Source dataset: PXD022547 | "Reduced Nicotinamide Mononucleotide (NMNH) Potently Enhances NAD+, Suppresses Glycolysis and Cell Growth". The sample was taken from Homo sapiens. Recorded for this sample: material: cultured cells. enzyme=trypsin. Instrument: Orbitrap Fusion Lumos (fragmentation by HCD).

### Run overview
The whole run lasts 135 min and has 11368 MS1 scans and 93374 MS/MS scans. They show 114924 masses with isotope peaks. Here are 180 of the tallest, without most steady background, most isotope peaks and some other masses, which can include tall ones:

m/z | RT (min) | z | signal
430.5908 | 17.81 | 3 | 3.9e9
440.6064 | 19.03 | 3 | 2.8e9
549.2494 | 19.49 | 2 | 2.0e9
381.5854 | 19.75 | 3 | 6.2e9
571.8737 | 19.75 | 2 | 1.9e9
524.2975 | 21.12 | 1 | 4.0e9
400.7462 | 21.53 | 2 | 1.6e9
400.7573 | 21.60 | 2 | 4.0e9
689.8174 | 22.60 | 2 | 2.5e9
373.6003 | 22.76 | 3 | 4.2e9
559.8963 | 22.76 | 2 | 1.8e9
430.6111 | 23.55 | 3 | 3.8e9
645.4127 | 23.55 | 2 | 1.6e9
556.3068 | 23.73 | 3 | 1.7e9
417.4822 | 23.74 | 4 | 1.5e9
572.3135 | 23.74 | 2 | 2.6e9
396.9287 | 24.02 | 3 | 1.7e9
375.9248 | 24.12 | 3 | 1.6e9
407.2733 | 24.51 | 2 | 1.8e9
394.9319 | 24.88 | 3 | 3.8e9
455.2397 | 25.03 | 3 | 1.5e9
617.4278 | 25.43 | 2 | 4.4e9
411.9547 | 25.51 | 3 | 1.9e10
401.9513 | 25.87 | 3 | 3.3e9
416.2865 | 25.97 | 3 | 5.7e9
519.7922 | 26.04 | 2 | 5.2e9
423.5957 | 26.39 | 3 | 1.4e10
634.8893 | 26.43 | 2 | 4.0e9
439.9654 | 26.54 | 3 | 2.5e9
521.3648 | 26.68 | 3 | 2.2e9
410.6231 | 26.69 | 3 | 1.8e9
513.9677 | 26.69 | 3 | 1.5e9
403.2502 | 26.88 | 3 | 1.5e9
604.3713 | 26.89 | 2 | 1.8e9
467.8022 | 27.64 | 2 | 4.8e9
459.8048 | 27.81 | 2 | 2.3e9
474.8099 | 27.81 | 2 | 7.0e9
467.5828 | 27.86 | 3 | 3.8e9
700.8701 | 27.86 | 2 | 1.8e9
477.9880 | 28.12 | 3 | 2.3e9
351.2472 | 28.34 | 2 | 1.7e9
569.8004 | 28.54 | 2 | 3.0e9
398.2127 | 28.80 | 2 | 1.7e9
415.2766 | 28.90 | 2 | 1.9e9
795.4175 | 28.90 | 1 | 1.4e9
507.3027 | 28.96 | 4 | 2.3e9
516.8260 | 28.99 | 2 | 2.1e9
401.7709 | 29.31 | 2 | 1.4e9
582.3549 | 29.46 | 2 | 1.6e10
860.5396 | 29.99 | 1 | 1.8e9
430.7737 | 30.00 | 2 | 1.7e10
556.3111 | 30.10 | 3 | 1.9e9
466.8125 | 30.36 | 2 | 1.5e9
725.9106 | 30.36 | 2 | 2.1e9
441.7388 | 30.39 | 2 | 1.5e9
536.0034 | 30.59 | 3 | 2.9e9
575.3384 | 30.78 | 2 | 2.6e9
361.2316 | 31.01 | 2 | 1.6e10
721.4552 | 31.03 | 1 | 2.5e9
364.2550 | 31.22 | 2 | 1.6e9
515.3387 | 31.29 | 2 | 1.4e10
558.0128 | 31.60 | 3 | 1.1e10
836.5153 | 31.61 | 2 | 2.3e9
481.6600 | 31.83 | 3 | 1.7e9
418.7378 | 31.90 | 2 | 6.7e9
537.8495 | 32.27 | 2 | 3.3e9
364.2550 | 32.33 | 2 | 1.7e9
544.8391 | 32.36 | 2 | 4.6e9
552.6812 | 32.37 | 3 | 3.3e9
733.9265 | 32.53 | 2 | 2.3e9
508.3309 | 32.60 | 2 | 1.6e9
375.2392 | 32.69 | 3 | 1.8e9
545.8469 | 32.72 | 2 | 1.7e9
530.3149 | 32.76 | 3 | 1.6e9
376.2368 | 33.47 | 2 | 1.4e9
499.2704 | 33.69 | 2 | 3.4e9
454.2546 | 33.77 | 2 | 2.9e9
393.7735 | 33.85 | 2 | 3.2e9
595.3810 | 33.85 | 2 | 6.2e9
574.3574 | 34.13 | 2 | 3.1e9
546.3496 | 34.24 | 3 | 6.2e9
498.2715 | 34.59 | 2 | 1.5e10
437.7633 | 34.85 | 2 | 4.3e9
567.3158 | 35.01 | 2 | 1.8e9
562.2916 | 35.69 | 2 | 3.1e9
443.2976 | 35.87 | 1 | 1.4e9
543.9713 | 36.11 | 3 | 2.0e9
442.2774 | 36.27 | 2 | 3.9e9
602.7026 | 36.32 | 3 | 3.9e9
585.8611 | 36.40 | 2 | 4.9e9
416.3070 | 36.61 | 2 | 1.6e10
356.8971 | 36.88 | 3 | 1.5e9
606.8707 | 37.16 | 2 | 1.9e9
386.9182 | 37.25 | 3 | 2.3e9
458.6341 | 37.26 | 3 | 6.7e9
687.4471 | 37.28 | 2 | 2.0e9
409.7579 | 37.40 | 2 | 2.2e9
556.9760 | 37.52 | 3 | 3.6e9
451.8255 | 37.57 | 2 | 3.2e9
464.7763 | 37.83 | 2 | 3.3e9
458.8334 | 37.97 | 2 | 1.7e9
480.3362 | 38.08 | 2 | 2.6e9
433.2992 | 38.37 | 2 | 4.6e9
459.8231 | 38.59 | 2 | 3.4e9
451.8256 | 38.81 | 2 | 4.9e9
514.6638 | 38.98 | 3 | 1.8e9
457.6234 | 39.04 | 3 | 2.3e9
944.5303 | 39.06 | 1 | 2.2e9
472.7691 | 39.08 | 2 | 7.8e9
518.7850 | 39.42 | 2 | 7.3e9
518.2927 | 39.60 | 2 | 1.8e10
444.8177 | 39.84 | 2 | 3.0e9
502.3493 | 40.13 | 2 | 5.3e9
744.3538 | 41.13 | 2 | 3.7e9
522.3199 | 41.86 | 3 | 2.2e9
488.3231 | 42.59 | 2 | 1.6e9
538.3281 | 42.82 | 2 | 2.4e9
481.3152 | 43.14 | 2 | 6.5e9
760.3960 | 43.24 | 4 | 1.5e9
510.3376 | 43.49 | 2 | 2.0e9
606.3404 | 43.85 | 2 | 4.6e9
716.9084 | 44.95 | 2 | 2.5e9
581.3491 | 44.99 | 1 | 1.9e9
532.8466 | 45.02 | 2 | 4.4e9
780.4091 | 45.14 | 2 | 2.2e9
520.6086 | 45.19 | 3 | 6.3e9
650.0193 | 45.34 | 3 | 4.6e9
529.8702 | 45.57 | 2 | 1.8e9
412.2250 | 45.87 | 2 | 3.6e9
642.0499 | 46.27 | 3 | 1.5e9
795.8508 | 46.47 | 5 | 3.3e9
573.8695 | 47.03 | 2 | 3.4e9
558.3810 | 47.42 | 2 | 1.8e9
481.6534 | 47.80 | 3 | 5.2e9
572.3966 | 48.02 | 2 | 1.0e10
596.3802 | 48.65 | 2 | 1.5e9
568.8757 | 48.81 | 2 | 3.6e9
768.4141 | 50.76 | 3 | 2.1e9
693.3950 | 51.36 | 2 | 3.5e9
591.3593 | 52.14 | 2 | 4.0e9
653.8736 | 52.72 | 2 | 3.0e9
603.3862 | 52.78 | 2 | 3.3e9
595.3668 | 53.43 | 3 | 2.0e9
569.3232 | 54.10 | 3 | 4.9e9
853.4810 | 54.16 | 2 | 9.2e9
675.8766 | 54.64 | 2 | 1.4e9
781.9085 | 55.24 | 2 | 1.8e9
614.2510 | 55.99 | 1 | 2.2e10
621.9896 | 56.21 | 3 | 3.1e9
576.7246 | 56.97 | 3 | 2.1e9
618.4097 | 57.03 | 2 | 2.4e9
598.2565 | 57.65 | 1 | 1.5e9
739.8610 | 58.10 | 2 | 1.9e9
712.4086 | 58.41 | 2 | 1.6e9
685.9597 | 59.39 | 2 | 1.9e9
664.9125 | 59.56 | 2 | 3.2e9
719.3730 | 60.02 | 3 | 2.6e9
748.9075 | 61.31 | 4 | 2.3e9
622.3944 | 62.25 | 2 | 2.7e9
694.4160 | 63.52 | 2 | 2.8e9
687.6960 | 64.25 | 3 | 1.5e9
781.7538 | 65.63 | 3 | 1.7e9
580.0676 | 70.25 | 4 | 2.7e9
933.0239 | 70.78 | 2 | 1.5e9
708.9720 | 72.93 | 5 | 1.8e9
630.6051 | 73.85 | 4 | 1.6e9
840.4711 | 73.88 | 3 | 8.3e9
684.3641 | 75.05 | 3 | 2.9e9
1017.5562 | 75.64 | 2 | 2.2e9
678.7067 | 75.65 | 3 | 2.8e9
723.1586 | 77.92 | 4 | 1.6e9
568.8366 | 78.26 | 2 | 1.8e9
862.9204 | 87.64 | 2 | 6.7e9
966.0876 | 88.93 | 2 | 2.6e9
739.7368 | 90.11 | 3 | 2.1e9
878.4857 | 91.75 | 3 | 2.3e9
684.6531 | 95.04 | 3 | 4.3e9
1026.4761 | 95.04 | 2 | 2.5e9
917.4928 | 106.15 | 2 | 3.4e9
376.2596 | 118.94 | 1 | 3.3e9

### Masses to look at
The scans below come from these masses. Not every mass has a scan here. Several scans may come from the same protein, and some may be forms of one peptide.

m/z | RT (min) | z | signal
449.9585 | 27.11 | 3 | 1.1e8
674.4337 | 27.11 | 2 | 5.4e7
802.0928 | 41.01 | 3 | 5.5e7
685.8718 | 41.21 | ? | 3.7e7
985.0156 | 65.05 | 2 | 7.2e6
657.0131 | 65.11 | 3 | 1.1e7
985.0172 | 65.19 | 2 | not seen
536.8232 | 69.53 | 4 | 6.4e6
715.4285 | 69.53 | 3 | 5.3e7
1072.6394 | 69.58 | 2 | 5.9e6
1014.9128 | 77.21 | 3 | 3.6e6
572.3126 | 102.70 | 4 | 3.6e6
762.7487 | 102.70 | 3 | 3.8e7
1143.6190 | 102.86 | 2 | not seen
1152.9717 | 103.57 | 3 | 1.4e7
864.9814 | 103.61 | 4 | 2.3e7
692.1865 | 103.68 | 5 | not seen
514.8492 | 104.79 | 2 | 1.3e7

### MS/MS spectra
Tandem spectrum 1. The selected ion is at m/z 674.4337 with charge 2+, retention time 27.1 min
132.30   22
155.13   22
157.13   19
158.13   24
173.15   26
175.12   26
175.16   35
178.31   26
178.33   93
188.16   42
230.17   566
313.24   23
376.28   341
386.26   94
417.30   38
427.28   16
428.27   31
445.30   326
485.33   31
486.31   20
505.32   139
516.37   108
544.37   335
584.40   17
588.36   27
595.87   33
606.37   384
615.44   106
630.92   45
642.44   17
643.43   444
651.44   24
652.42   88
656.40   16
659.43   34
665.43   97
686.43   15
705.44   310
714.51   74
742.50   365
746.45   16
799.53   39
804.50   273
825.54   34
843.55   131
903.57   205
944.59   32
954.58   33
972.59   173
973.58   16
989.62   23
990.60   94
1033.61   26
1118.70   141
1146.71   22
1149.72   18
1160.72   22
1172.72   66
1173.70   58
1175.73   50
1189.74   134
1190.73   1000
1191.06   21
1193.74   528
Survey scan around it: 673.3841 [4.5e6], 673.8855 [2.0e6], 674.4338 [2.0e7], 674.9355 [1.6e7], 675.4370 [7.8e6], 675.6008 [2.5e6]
Best match: SK(tmt)VVVTEK(tmt) - 99%
From: Nucleosome assembly protein 1-like 4 (NAP1L4, Q99733)
Fragment assignments: 376.28: y1 | 505.32: y2 | 606.37: y3 | 705.44: y4 | 804.50: y5 | 903.57: y6 | 630.92: y7++ | 445.30: b2 | 544.37: b3 | 643.43: b4 | 742.50: b5 | 843.55: b6 | 972.59: b7 | 588.36: y3-H2O | 428.27: b2-NH3 | 825.54: b6-H2O | 954.58: b7-H2O | 417.30: a2 | 516.37: a3 | 615.44: a4 | 714.51: a5 | 944.59: a7 | 665.43: parent-H2O++ | 230.17: cleaved tag

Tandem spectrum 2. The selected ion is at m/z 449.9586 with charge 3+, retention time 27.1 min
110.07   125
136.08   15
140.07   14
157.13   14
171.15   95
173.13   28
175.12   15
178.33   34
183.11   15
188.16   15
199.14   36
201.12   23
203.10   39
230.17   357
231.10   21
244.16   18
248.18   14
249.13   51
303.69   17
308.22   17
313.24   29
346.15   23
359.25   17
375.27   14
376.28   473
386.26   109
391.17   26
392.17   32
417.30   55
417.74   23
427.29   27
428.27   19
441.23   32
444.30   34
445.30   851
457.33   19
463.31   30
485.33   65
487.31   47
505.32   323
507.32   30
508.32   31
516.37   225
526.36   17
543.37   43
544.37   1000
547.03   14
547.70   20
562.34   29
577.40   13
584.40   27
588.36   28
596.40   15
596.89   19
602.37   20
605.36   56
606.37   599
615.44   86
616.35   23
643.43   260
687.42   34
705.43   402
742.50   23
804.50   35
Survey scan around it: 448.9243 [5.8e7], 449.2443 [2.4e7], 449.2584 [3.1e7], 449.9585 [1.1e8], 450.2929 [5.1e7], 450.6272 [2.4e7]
The same neutral mass as scan 1, in a different charge state and at about the same time. The peaks in common include that scan's b3, b4, b5, y1, y2, y3, y4 and y5.
Best match: SK(tmt)VVVTEK(tmt) - 99%
From: Nucleosome assembly protein 1-like 4 (NAP1L4, Q99733)
Fragment assignments: 376.28: y1 | 505.32: y2 | 606.37: y3 | 303.69: y3++ | 705.43: y4 | 804.50: y5 | 445.30: b2 | 544.37: b3 | 643.43: b4 | 742.50: b5 | 359.25: y1-NH3 | 487.31: y2-H2O | 244.16: y2-H2O++ | 588.36: y3-H2O | 687.42: y4-H2O | 427.29: b2-H2O | 428.27: b2-NH3 | 526.36: b3-H2O | 417.30: a2 | 516.37: a3 | 615.44: a4 | 171.15: int(VV-CO) | 173.13: int(VT-CO) | 183.11: int(VT-H2O) | 199.14: int(VV) | 201.12: int(VT) | 203.10: int(TE-CO) | 231.10: int(TE) | 457.33: int(K(tmt)V) | 230.17: cleaved tag

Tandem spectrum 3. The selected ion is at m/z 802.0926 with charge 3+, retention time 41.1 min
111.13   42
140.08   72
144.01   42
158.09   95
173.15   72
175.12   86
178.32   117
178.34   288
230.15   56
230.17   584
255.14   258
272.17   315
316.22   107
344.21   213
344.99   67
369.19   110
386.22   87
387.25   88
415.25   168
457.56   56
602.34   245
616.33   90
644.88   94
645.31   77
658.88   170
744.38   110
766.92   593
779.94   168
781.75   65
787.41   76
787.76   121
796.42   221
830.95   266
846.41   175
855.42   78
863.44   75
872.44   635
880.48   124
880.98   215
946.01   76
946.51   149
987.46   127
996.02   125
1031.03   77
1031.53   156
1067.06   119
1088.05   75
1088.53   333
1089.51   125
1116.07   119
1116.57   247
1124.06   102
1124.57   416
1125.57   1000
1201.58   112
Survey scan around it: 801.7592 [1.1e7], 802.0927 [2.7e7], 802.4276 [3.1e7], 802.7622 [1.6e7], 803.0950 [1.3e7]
Best match: (tmt)-NASNTEK(tmt)LTDQVMQNPR - 99%
From: Nucleosome assembly protein 1-like 4 (NAP1L4, Q99733)
Fragment assignments: 175.12: y1 | 272.17: y2 | 386.22: y3 | 645.31: y5 | 744.38: y6 | 872.44: y7 | 987.46: y8 | 1088.53: y9 | 1201.58: y10 | 779.94: y11++ | 1031.03: y16++ | 344.21: b1 | 415.25: b2 | 616.33: b4 | 846.41: b6 | 602.34: b7++ | 658.88: b8++ | 766.92: b10++ | 830.95: b11++ | 880.48: b12++ | 946.01: b13++ | 1067.06: b15++ | 158.09: y1-NH3 | 255.14: y2-NH3 | 369.19: y3-NH3 | 855.42: y7-NH3 | 316.22: a1 | 387.25: a2 | 796.42: parent-NH3+++ | 230.17: cleaved tag | 880.98: b12++ iso1 | 946.51: b13++ iso1 | 1031.53: y16++ iso1

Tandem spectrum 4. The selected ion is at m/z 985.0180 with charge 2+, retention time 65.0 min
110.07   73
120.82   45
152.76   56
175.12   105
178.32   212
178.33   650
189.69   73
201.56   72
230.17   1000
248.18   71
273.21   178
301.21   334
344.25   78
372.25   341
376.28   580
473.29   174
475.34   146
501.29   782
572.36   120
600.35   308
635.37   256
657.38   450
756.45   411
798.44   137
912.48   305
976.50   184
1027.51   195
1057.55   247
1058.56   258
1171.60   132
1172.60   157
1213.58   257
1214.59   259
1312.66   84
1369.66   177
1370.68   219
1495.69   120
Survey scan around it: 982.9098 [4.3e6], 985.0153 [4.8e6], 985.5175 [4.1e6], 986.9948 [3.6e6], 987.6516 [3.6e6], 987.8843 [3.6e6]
Best match: (tmt)-AAEVGVWDNYC(cam)VK(tmt) - 99%
From: T-complex protein 1 subunit zeta (CCT6A, P40227)
Fragment assignments: 376.28: y1 | 475.34: y2 | 635.37: y3 | 798.44: y4 | 912.48: y5 | 1027.51: y6 | 1213.58: y7 | 1312.66: y8 | 301.21: b1 | 372.25: b2 | 501.29: b3 | 600.35: b4 | 657.38: b5 | 756.45: b6 | 1057.55: b8 | 1171.60: b9 | 273.21: a1 | 344.25: a2 | 473.29: a3 | 572.36: a4 | 976.50: parent-NH3++ | 230.17: cleaved tag | 1058.56: b8 iso1 | 1172.60: b9 iso1 | 1214.59: y7 iso1

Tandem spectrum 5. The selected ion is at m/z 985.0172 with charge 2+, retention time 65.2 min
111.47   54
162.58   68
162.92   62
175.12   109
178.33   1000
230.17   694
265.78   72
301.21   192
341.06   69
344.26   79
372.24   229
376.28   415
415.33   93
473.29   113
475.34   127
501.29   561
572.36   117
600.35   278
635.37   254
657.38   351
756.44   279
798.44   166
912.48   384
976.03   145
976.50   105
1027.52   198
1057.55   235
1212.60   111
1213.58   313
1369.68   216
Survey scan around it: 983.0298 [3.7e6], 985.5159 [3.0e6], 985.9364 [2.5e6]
Same precursor as scan 4 and at about the same time. Shared peaks include scan 4's b8, y1, y2, y3, y4, y5, y6 and y7.
Best match: (tmt)-AAEVGVWDNYC(cam)VK(tmt) - 99%
From: T-complex protein 1 subunit zeta (CCT6A, P40227)
Fragment assignments: 376.28: y1 | 475.34: y2 | 635.37: y3 | 798.44: y4 | 912.48: y5 | 1027.52: y6 | 1213.58: y7 | 1369.68: y9 | 301.21: b1 | 372.24: b2 | 501.29: b3 | 600.35: b4 | 657.38: b5 | 756.44: b6 | 1057.55: b8 | 473.29: a3 | 572.36: a4 | 976.50: parent-NH3++ | 230.17: cleaved tag

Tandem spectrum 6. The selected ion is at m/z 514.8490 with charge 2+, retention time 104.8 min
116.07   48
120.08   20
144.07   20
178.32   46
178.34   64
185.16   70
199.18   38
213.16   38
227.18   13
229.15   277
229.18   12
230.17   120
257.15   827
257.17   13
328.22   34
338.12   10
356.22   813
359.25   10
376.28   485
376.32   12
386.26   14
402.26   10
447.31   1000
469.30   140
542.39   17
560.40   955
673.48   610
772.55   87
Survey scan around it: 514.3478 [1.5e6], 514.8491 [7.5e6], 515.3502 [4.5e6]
Best match: unknown

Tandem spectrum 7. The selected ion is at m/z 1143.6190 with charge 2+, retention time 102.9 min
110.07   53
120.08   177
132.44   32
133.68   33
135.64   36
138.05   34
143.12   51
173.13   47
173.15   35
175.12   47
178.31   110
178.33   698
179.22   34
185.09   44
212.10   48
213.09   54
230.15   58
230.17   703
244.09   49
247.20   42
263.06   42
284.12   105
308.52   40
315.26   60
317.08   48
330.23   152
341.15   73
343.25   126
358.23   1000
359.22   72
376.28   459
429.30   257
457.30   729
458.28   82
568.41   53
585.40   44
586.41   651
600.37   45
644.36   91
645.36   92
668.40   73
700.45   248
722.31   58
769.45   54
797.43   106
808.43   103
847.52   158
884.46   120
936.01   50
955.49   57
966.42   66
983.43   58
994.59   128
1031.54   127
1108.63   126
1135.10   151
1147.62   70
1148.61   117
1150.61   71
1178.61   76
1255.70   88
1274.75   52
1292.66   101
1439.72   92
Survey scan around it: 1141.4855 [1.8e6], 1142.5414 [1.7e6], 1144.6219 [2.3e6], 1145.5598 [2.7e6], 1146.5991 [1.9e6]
Best match: (tmt)-QVPNESFFNFFNPLK(tmt) - 99%
From: Nucleosome assembly protein 1-like 4 (NAP1L4, Q99733)
Fragment assignments: 376.28: y1 | 586.41: y3 | 700.45: y4 | 847.52: y5 | 994.59: y6 | 1108.63: y7 | 1255.70: y8 | 358.23: b1 | 457.30: b2 | 668.40: b4 | 797.43: b5 | 884.46: b6 | 1031.54: b7 | 1178.61: b8 | 1292.66: b9 | 1439.72: b10 | 330.23: a1 | 429.30: a2 | 1150.61: a8 | 1135.10: parent-NH3++ | 212.10: int(PN) | 244.09: int(NE) | 341.15: int(PNE) | 722.31: int(PNESFF) | 120.08: imm(F) | 230.17: cleaved tag

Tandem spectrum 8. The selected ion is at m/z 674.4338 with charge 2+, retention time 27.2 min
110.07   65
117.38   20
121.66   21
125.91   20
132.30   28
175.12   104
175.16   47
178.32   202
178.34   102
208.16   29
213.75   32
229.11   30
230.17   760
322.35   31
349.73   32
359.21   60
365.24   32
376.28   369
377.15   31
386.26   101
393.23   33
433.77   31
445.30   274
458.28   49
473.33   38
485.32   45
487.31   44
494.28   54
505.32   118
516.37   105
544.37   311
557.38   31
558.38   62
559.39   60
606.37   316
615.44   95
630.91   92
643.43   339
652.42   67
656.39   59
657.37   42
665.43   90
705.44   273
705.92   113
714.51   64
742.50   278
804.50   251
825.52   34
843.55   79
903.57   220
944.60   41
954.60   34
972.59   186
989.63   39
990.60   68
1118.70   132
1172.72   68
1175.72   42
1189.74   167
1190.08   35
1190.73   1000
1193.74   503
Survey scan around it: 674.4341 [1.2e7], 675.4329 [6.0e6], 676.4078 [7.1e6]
The same precursor as scan 1 and at about the same time. Shared peaks include scan 1's b7, y1, y2, y3, y4, y5, y6 and y7++.
Best match: SK(tmt)VVVTEK(tmt) - 99%
From: Nucleosome assembly protein 1-like 4 (NAP1L4, Q99733)
Fragment assignments: 376.28: y1 | 505.32: y2 | 606.37: y3 | 705.44: y4 | 804.50: y5 | 903.57: y6 | 630.91: y7++ | 445.30: b2 | 544.37: b3 | 643.43: b4 | 742.50: b5 | 843.55: b6 | 972.59: b7 | 487.31: y2-H2O | 516.37: a3 | 615.44: a4 | 714.51: a5 | 944.60: a7 | 665.43: parent-H2O++ | 230.17: cleaved tag

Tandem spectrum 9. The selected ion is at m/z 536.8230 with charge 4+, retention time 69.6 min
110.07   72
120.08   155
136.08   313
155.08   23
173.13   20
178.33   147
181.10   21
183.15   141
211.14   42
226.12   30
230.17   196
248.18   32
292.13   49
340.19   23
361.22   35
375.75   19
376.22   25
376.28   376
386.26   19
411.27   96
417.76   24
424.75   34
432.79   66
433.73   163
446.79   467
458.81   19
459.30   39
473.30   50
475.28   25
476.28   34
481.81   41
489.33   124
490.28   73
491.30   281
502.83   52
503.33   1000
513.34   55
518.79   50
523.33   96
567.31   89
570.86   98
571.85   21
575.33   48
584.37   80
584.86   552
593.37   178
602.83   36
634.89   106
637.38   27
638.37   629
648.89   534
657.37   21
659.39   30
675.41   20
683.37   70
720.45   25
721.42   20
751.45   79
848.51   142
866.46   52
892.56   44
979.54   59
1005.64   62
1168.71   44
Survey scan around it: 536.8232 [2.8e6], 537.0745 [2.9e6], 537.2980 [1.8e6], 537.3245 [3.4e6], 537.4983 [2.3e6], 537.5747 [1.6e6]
Best match: (tmt)-K(tmt)YAALYQPLFDK(tmt) - 99%
From: Nucleosome assembly protein 1-like 4 (NAP1L4, Q99733)
Fragment assignments: 376.28: y1 | 491.30: y2 | 638.37: y3 | 751.45: y4 | 848.51: y5 | 424.75: y5++ | 375.75: b2++ | 411.27: b3++ | 892.56: b4 | 446.79: b4++ | 1005.64: b5 | 503.33: b5++ | 1168.71: b6 | 584.86: b6++ | 648.89: b7++ | 473.30: y2-H2O | 183.15: int(PL-CO) | 211.14: int(PL) | 226.12: int(QP) | 292.13: int(YQ) | 120.08: imm(F) | 136.08: imm(Y) | 230.17: cleaved tag

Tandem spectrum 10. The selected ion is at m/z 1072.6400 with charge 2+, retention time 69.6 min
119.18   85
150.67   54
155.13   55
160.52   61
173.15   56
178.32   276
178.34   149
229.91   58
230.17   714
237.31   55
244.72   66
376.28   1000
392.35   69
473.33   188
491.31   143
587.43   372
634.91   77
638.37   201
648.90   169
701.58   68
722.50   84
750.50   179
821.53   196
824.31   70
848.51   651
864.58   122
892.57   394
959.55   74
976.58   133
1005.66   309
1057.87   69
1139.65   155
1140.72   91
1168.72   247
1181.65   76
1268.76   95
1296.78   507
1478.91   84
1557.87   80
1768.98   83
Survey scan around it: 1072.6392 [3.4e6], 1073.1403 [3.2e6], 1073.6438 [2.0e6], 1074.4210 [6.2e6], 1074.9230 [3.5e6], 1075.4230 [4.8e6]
Same neutral mass as scan 9, at another charge and at about the same time. Shared peaks include that scan's b4, b5, b6, b7++, y1, y2, y3 and y5.
Best match: (tmt)-K(tmt)YAALYQPLFDK(tmt) - 99%
From: Nucleosome assembly protein 1-like 4 (NAP1L4, Q99733)
Fragment assignments: 376.28: y1 | 491.31: y2 | 638.37: y3 | 848.51: y5 | 976.58: y6 | 1139.65: y7 | 1557.87: y11 | 587.43: b1 | 750.50: b2 | 821.53: b3 | 892.57: b4 | 1005.66: b5 | 1168.72: b6 | 1296.78: b7 | 648.90: b7++ | 959.55: y6-NH3 | 722.50: a2 | 864.58: a4 | 230.17: cleaved tag

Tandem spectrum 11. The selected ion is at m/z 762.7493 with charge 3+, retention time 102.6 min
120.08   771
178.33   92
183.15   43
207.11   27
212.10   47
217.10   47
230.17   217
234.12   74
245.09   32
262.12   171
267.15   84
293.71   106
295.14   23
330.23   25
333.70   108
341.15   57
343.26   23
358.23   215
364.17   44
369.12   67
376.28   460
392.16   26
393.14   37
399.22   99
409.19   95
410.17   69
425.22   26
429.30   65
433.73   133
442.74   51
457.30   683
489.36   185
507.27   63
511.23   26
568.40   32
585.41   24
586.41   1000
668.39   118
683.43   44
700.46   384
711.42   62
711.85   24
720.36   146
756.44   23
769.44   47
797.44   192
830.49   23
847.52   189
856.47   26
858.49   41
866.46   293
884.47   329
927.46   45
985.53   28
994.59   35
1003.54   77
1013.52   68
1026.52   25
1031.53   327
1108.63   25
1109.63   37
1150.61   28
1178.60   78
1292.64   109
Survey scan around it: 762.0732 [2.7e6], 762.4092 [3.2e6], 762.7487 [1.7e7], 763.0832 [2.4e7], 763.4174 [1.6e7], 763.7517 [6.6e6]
Same neutral mass as scan 7, in a different charge state and at about the same time. Recurring here: scan 7's b8, b9, y1, y3, y4, y5, y6 and y7.
Best match: (tmt)-QVPNESFFNFFNPLK(tmt) - 99%
From: Nucleosome assembly protein 1-like 4 (NAP1L4, Q99733)
Fragment assignments: 376.28: y1 | 489.36: y2 | 586.41: y3 | 293.71: y3++ | 700.46: y4 | 847.52: y5 | 994.59: y6 | 1108.63: y7 | 358.23: b1 | 457.30: b2 | 668.39: b4 | 797.44: b5 | 884.47: b6 | 1031.53: b7 | 1178.60: b8 | 1292.64: b9 | 568.40: y3-H2O | 683.43: y4-NH3 | 830.49: y5-NH3 | 866.46: b6-H2O | 1013.52: b7-H2O | 330.23: a1 | 429.30: a2 | 769.44: a5 | 856.47: a6 | 1003.54: a7 | 1150.61: a8 | 212.10: int(PN) | 234.12: int(FN-CO) | 262.12: int(FN) | 267.15: int(FF-CO) | 295.14: int(FF) | 341.15: int(PNE) | 409.19: int(FFN) | 120.08: imm(F) | 230.17: cleaved tag

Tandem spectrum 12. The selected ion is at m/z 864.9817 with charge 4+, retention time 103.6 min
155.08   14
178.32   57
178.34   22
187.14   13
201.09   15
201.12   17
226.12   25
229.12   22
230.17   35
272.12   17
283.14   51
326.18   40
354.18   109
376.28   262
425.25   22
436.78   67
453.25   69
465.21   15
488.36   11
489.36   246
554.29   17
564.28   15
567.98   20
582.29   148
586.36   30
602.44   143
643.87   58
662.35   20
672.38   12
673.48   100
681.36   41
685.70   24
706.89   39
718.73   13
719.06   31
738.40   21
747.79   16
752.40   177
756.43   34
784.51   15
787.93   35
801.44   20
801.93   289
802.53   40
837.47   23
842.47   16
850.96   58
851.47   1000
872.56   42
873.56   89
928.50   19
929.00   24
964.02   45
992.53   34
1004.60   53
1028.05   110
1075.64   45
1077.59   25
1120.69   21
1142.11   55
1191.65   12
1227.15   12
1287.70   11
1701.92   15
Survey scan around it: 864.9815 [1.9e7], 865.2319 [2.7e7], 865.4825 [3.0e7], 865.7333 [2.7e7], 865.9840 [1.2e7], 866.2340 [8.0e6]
Best match: (tmt)-AVK(tmt)N(deam)AIDDGC(cam)VVPGAGAVEVAMAEALIK(tmt) - 95%
From: T-complex protein 1 subunit zeta (CCT6A, P40227)
Fragment assignments: 376.28: y1 | 489.36: y2 | 602.44: y3 | 673.48: y4 | 802.53: y5 | 873.56: y6 | 1004.60: y7 | 1075.64: y8 | 872.56: b4 | 436.78: b4++ | 586.36: b7++ | 643.87: b8++ | 672.38: b9++ | 752.40: b10++ | 801.93: b11++ | 1701.92: b12 | 851.47: b12++ | 928.50: b14++ | 964.02: b15++ | 992.53: b16++ | 1028.05: b17++ | 1077.59: b18++ | 1142.11: b19++ | 1191.65: b20++ | 784.51: y5-H2O | 842.47: b12-H2O++ | 155.08: int(PG) | 201.09: int(AE) | 201.12: int(ID-CO) | 226.12: int(PGA) | 229.12: int(ID) | 272.12: int(AEA) | 283.14: int(PGAG) | 354.18: int(PGAGA) | 453.25: int(PGAGAV) | 230.17: cleaved tag | 929.00: b14++ iso1

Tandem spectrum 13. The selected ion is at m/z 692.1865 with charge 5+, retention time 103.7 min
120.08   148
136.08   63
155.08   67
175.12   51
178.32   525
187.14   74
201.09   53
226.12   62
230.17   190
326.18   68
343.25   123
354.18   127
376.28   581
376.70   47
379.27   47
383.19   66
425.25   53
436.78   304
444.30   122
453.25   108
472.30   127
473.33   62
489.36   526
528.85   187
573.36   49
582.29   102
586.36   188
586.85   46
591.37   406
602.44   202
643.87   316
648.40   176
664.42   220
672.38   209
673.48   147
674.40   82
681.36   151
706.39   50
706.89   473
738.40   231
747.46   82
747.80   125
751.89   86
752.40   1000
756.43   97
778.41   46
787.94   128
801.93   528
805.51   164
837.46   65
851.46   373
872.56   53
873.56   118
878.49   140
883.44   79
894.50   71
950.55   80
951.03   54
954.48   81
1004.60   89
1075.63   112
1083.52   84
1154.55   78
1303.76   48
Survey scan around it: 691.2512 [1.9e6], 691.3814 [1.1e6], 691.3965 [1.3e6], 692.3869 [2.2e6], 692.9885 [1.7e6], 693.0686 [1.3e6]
Same neutral mass as scan 12, at another charge and at about the same time. The peaks in common include scan 12's b12++, y1, y2, y3, y4, y6, y7 and y8.
Best match: (tmt)-AVK(tmt)N(deam)AIDDGC(cam)VVPGAGAVEVAMAEALIK(tmt) - 98%
From: T-complex protein 1 subunit zeta (CCT6A, P40227)
Fragment assignments: 376.28: y1 | 489.36: y2 | 602.44: y3 | 673.48: y4 | 873.56: y6 | 1004.60: y7 | 1075.63: y8 | 1303.76: y10 | 878.49: y16++ | 379.27: b3++ | 872.56: b4 | 436.78: b4++ | 472.30: b5++ | 528.85: b6++ | 586.36: b7++ | 643.87: b8++ | 672.38: b9++ | 752.40: b10++ | 801.93: b11++ | 851.46: b12++ | 155.08: int(PG) | 201.09: int(AE) | 226.12: int(PGA) | 354.18: int(PGAGA) | 453.25: int(PGAGAV) | 230.17: cleaved tag

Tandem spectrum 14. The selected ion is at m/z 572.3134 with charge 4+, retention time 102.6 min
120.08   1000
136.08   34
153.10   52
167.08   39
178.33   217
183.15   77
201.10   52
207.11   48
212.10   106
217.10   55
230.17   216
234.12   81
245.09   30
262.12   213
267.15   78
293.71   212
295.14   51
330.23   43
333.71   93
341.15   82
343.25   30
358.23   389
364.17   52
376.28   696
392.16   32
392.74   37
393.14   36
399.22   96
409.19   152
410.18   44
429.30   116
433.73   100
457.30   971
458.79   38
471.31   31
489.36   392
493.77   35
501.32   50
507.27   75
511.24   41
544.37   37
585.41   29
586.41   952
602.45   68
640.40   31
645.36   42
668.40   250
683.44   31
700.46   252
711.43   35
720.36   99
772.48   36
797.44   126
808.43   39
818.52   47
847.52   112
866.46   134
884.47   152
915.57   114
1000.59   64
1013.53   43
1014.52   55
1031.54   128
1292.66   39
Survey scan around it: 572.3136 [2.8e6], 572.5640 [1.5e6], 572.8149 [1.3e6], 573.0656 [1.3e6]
The same neutral mass as scan 7, in a different charge state and at about the same time. Recurring here: that scan's b5, b6, b7, b9, y1, y3, y4 and y5.
Best match: (tmt)-QVPNESFFNFFNPLK(tmt) - 99%
From: Nucleosome assembly protein 1-like 4 (NAP1L4, Q99733)
Fragment assignments: 376.28: y1 | 489.36: y2 | 586.41: y3 | 293.71: y3++ | 700.46: y4 | 847.52: y5 | 358.23: b1 | 457.30: b2 | 668.40: b4 | 797.44: b5 | 884.47: b6 | 1031.54: b7 | 1292.66: b9 | 683.44: y4-NH3 | 866.46: b6-H2O | 1013.53: b7-H2O | 1014.52: b7-NH3 | 330.23: a1 | 429.30: a2 | 640.40: a4 | 212.10: int(PN) | 234.12: int(FN-CO) | 262.12: int(FN) | 267.15: int(FF-CO) | 295.14: int(FF) | 341.15: int(PNE) | 409.19: int(FFN) | 120.08: imm(F) | 230.17: cleaved tag

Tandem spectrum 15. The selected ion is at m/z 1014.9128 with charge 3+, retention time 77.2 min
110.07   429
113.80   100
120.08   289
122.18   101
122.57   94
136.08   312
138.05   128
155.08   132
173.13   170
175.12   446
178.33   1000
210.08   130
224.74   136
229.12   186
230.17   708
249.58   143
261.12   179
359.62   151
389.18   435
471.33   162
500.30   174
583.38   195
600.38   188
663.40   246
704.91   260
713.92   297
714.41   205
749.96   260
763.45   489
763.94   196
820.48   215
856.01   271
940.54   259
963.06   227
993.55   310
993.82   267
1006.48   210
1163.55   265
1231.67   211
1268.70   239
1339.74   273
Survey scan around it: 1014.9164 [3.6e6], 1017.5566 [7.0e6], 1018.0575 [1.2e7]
Best match: (tmt)-K(tmt)QLLHSC(cam)TVIATNILLVDEIM(ox)R at M+1 - 80%
From: T-complex protein 1 subunit zeta (CCT6A, P40227) (or a close relative), if the peptide is right
Fragment assignments: 175.12: y1 | 1231.67: y10 | 471.33: b4++ | 583.38: b6++ | 663.40: b7++ | 713.92: b8++ | 763.45: b9++ | 963.06: b13++ | 704.91: b8-H2O++ | 110.07: imm(H) | 230.17: cleaved tag

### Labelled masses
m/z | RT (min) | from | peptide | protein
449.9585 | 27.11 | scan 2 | SK(tmt)VVVTEK(tmt) | NAP1L4
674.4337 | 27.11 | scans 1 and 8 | SK(tmt)VVVTEK(tmt) | NAP1L4
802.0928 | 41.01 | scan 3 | (tmt)-NASNTEK(tmt)LTDQVMQNPR | NAP1L4
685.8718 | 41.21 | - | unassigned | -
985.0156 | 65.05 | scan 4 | (tmt)-AAEVGVWDNYC(cam)VK(tmt) | CCT6A
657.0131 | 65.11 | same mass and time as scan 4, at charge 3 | (tmt)-AAEVGVWDNYC(cam)VK(tmt) | CCT6A
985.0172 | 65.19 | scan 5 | (tmt)-AAEVGVWDNYC(cam)VK(tmt) | CCT6A
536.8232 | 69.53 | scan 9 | (tmt)-K(tmt)YAALYQPLFDK(tmt) | NAP1L4
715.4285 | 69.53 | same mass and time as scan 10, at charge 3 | (tmt)-K(tmt)YAALYQPLFDK(tmt) | NAP1L4
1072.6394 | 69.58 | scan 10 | (tmt)-K(tmt)YAALYQPLFDK(tmt) | NAP1L4
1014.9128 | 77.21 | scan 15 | (tmt)-K(tmt)QLLHSC(cam)TVIATNILLVDEIM(ox)R at M+1 (uncertain) | CCT6A (or a close relative), if the peptide is right
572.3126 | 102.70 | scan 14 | (tmt)-QVPNESFFNFFNPLK(tmt) | NAP1L4
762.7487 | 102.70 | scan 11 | (tmt)-QVPNESFFNFFNPLK(tmt) | NAP1L4
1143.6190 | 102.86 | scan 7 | (tmt)-QVPNESFFNFFNPLK(tmt) | NAP1L4
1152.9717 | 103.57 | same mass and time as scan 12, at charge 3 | (tmt)-AVK(tmt)N(deam)AIDDGC(cam)VVPGAGAVEVAMAEALIK(tmt) | CCT6A
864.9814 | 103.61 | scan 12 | (tmt)-AVK(tmt)N(deam)AIDDGC(cam)VVPGAGAVEVAMAEALIK(tmt) | CCT6A
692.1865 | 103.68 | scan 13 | (tmt)-AVK(tmt)N(deam)AIDDGC(cam)VVPGAGAVEVAMAEALIK(tmt) | CCT6A
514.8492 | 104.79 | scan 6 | unassigned | -

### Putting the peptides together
- Scans 1, 2, 3, 7, 8, 9, 10, 11 and 14: 4 peptides of Nucleosome assembly protein 1-like 4 (NAP1L4, Q99733). These scans cover residues 20-36, 94-105, 139-146 and 283-297 of its 375 residues.
- Scans 4, 5, 12 and 13: 2 peptides of T-complex protein 1 subunit zeta (CCT6A, P40227). These scans cover residues 397-424 and 489-501 of its 531 residues. Scan 15 may belong here too.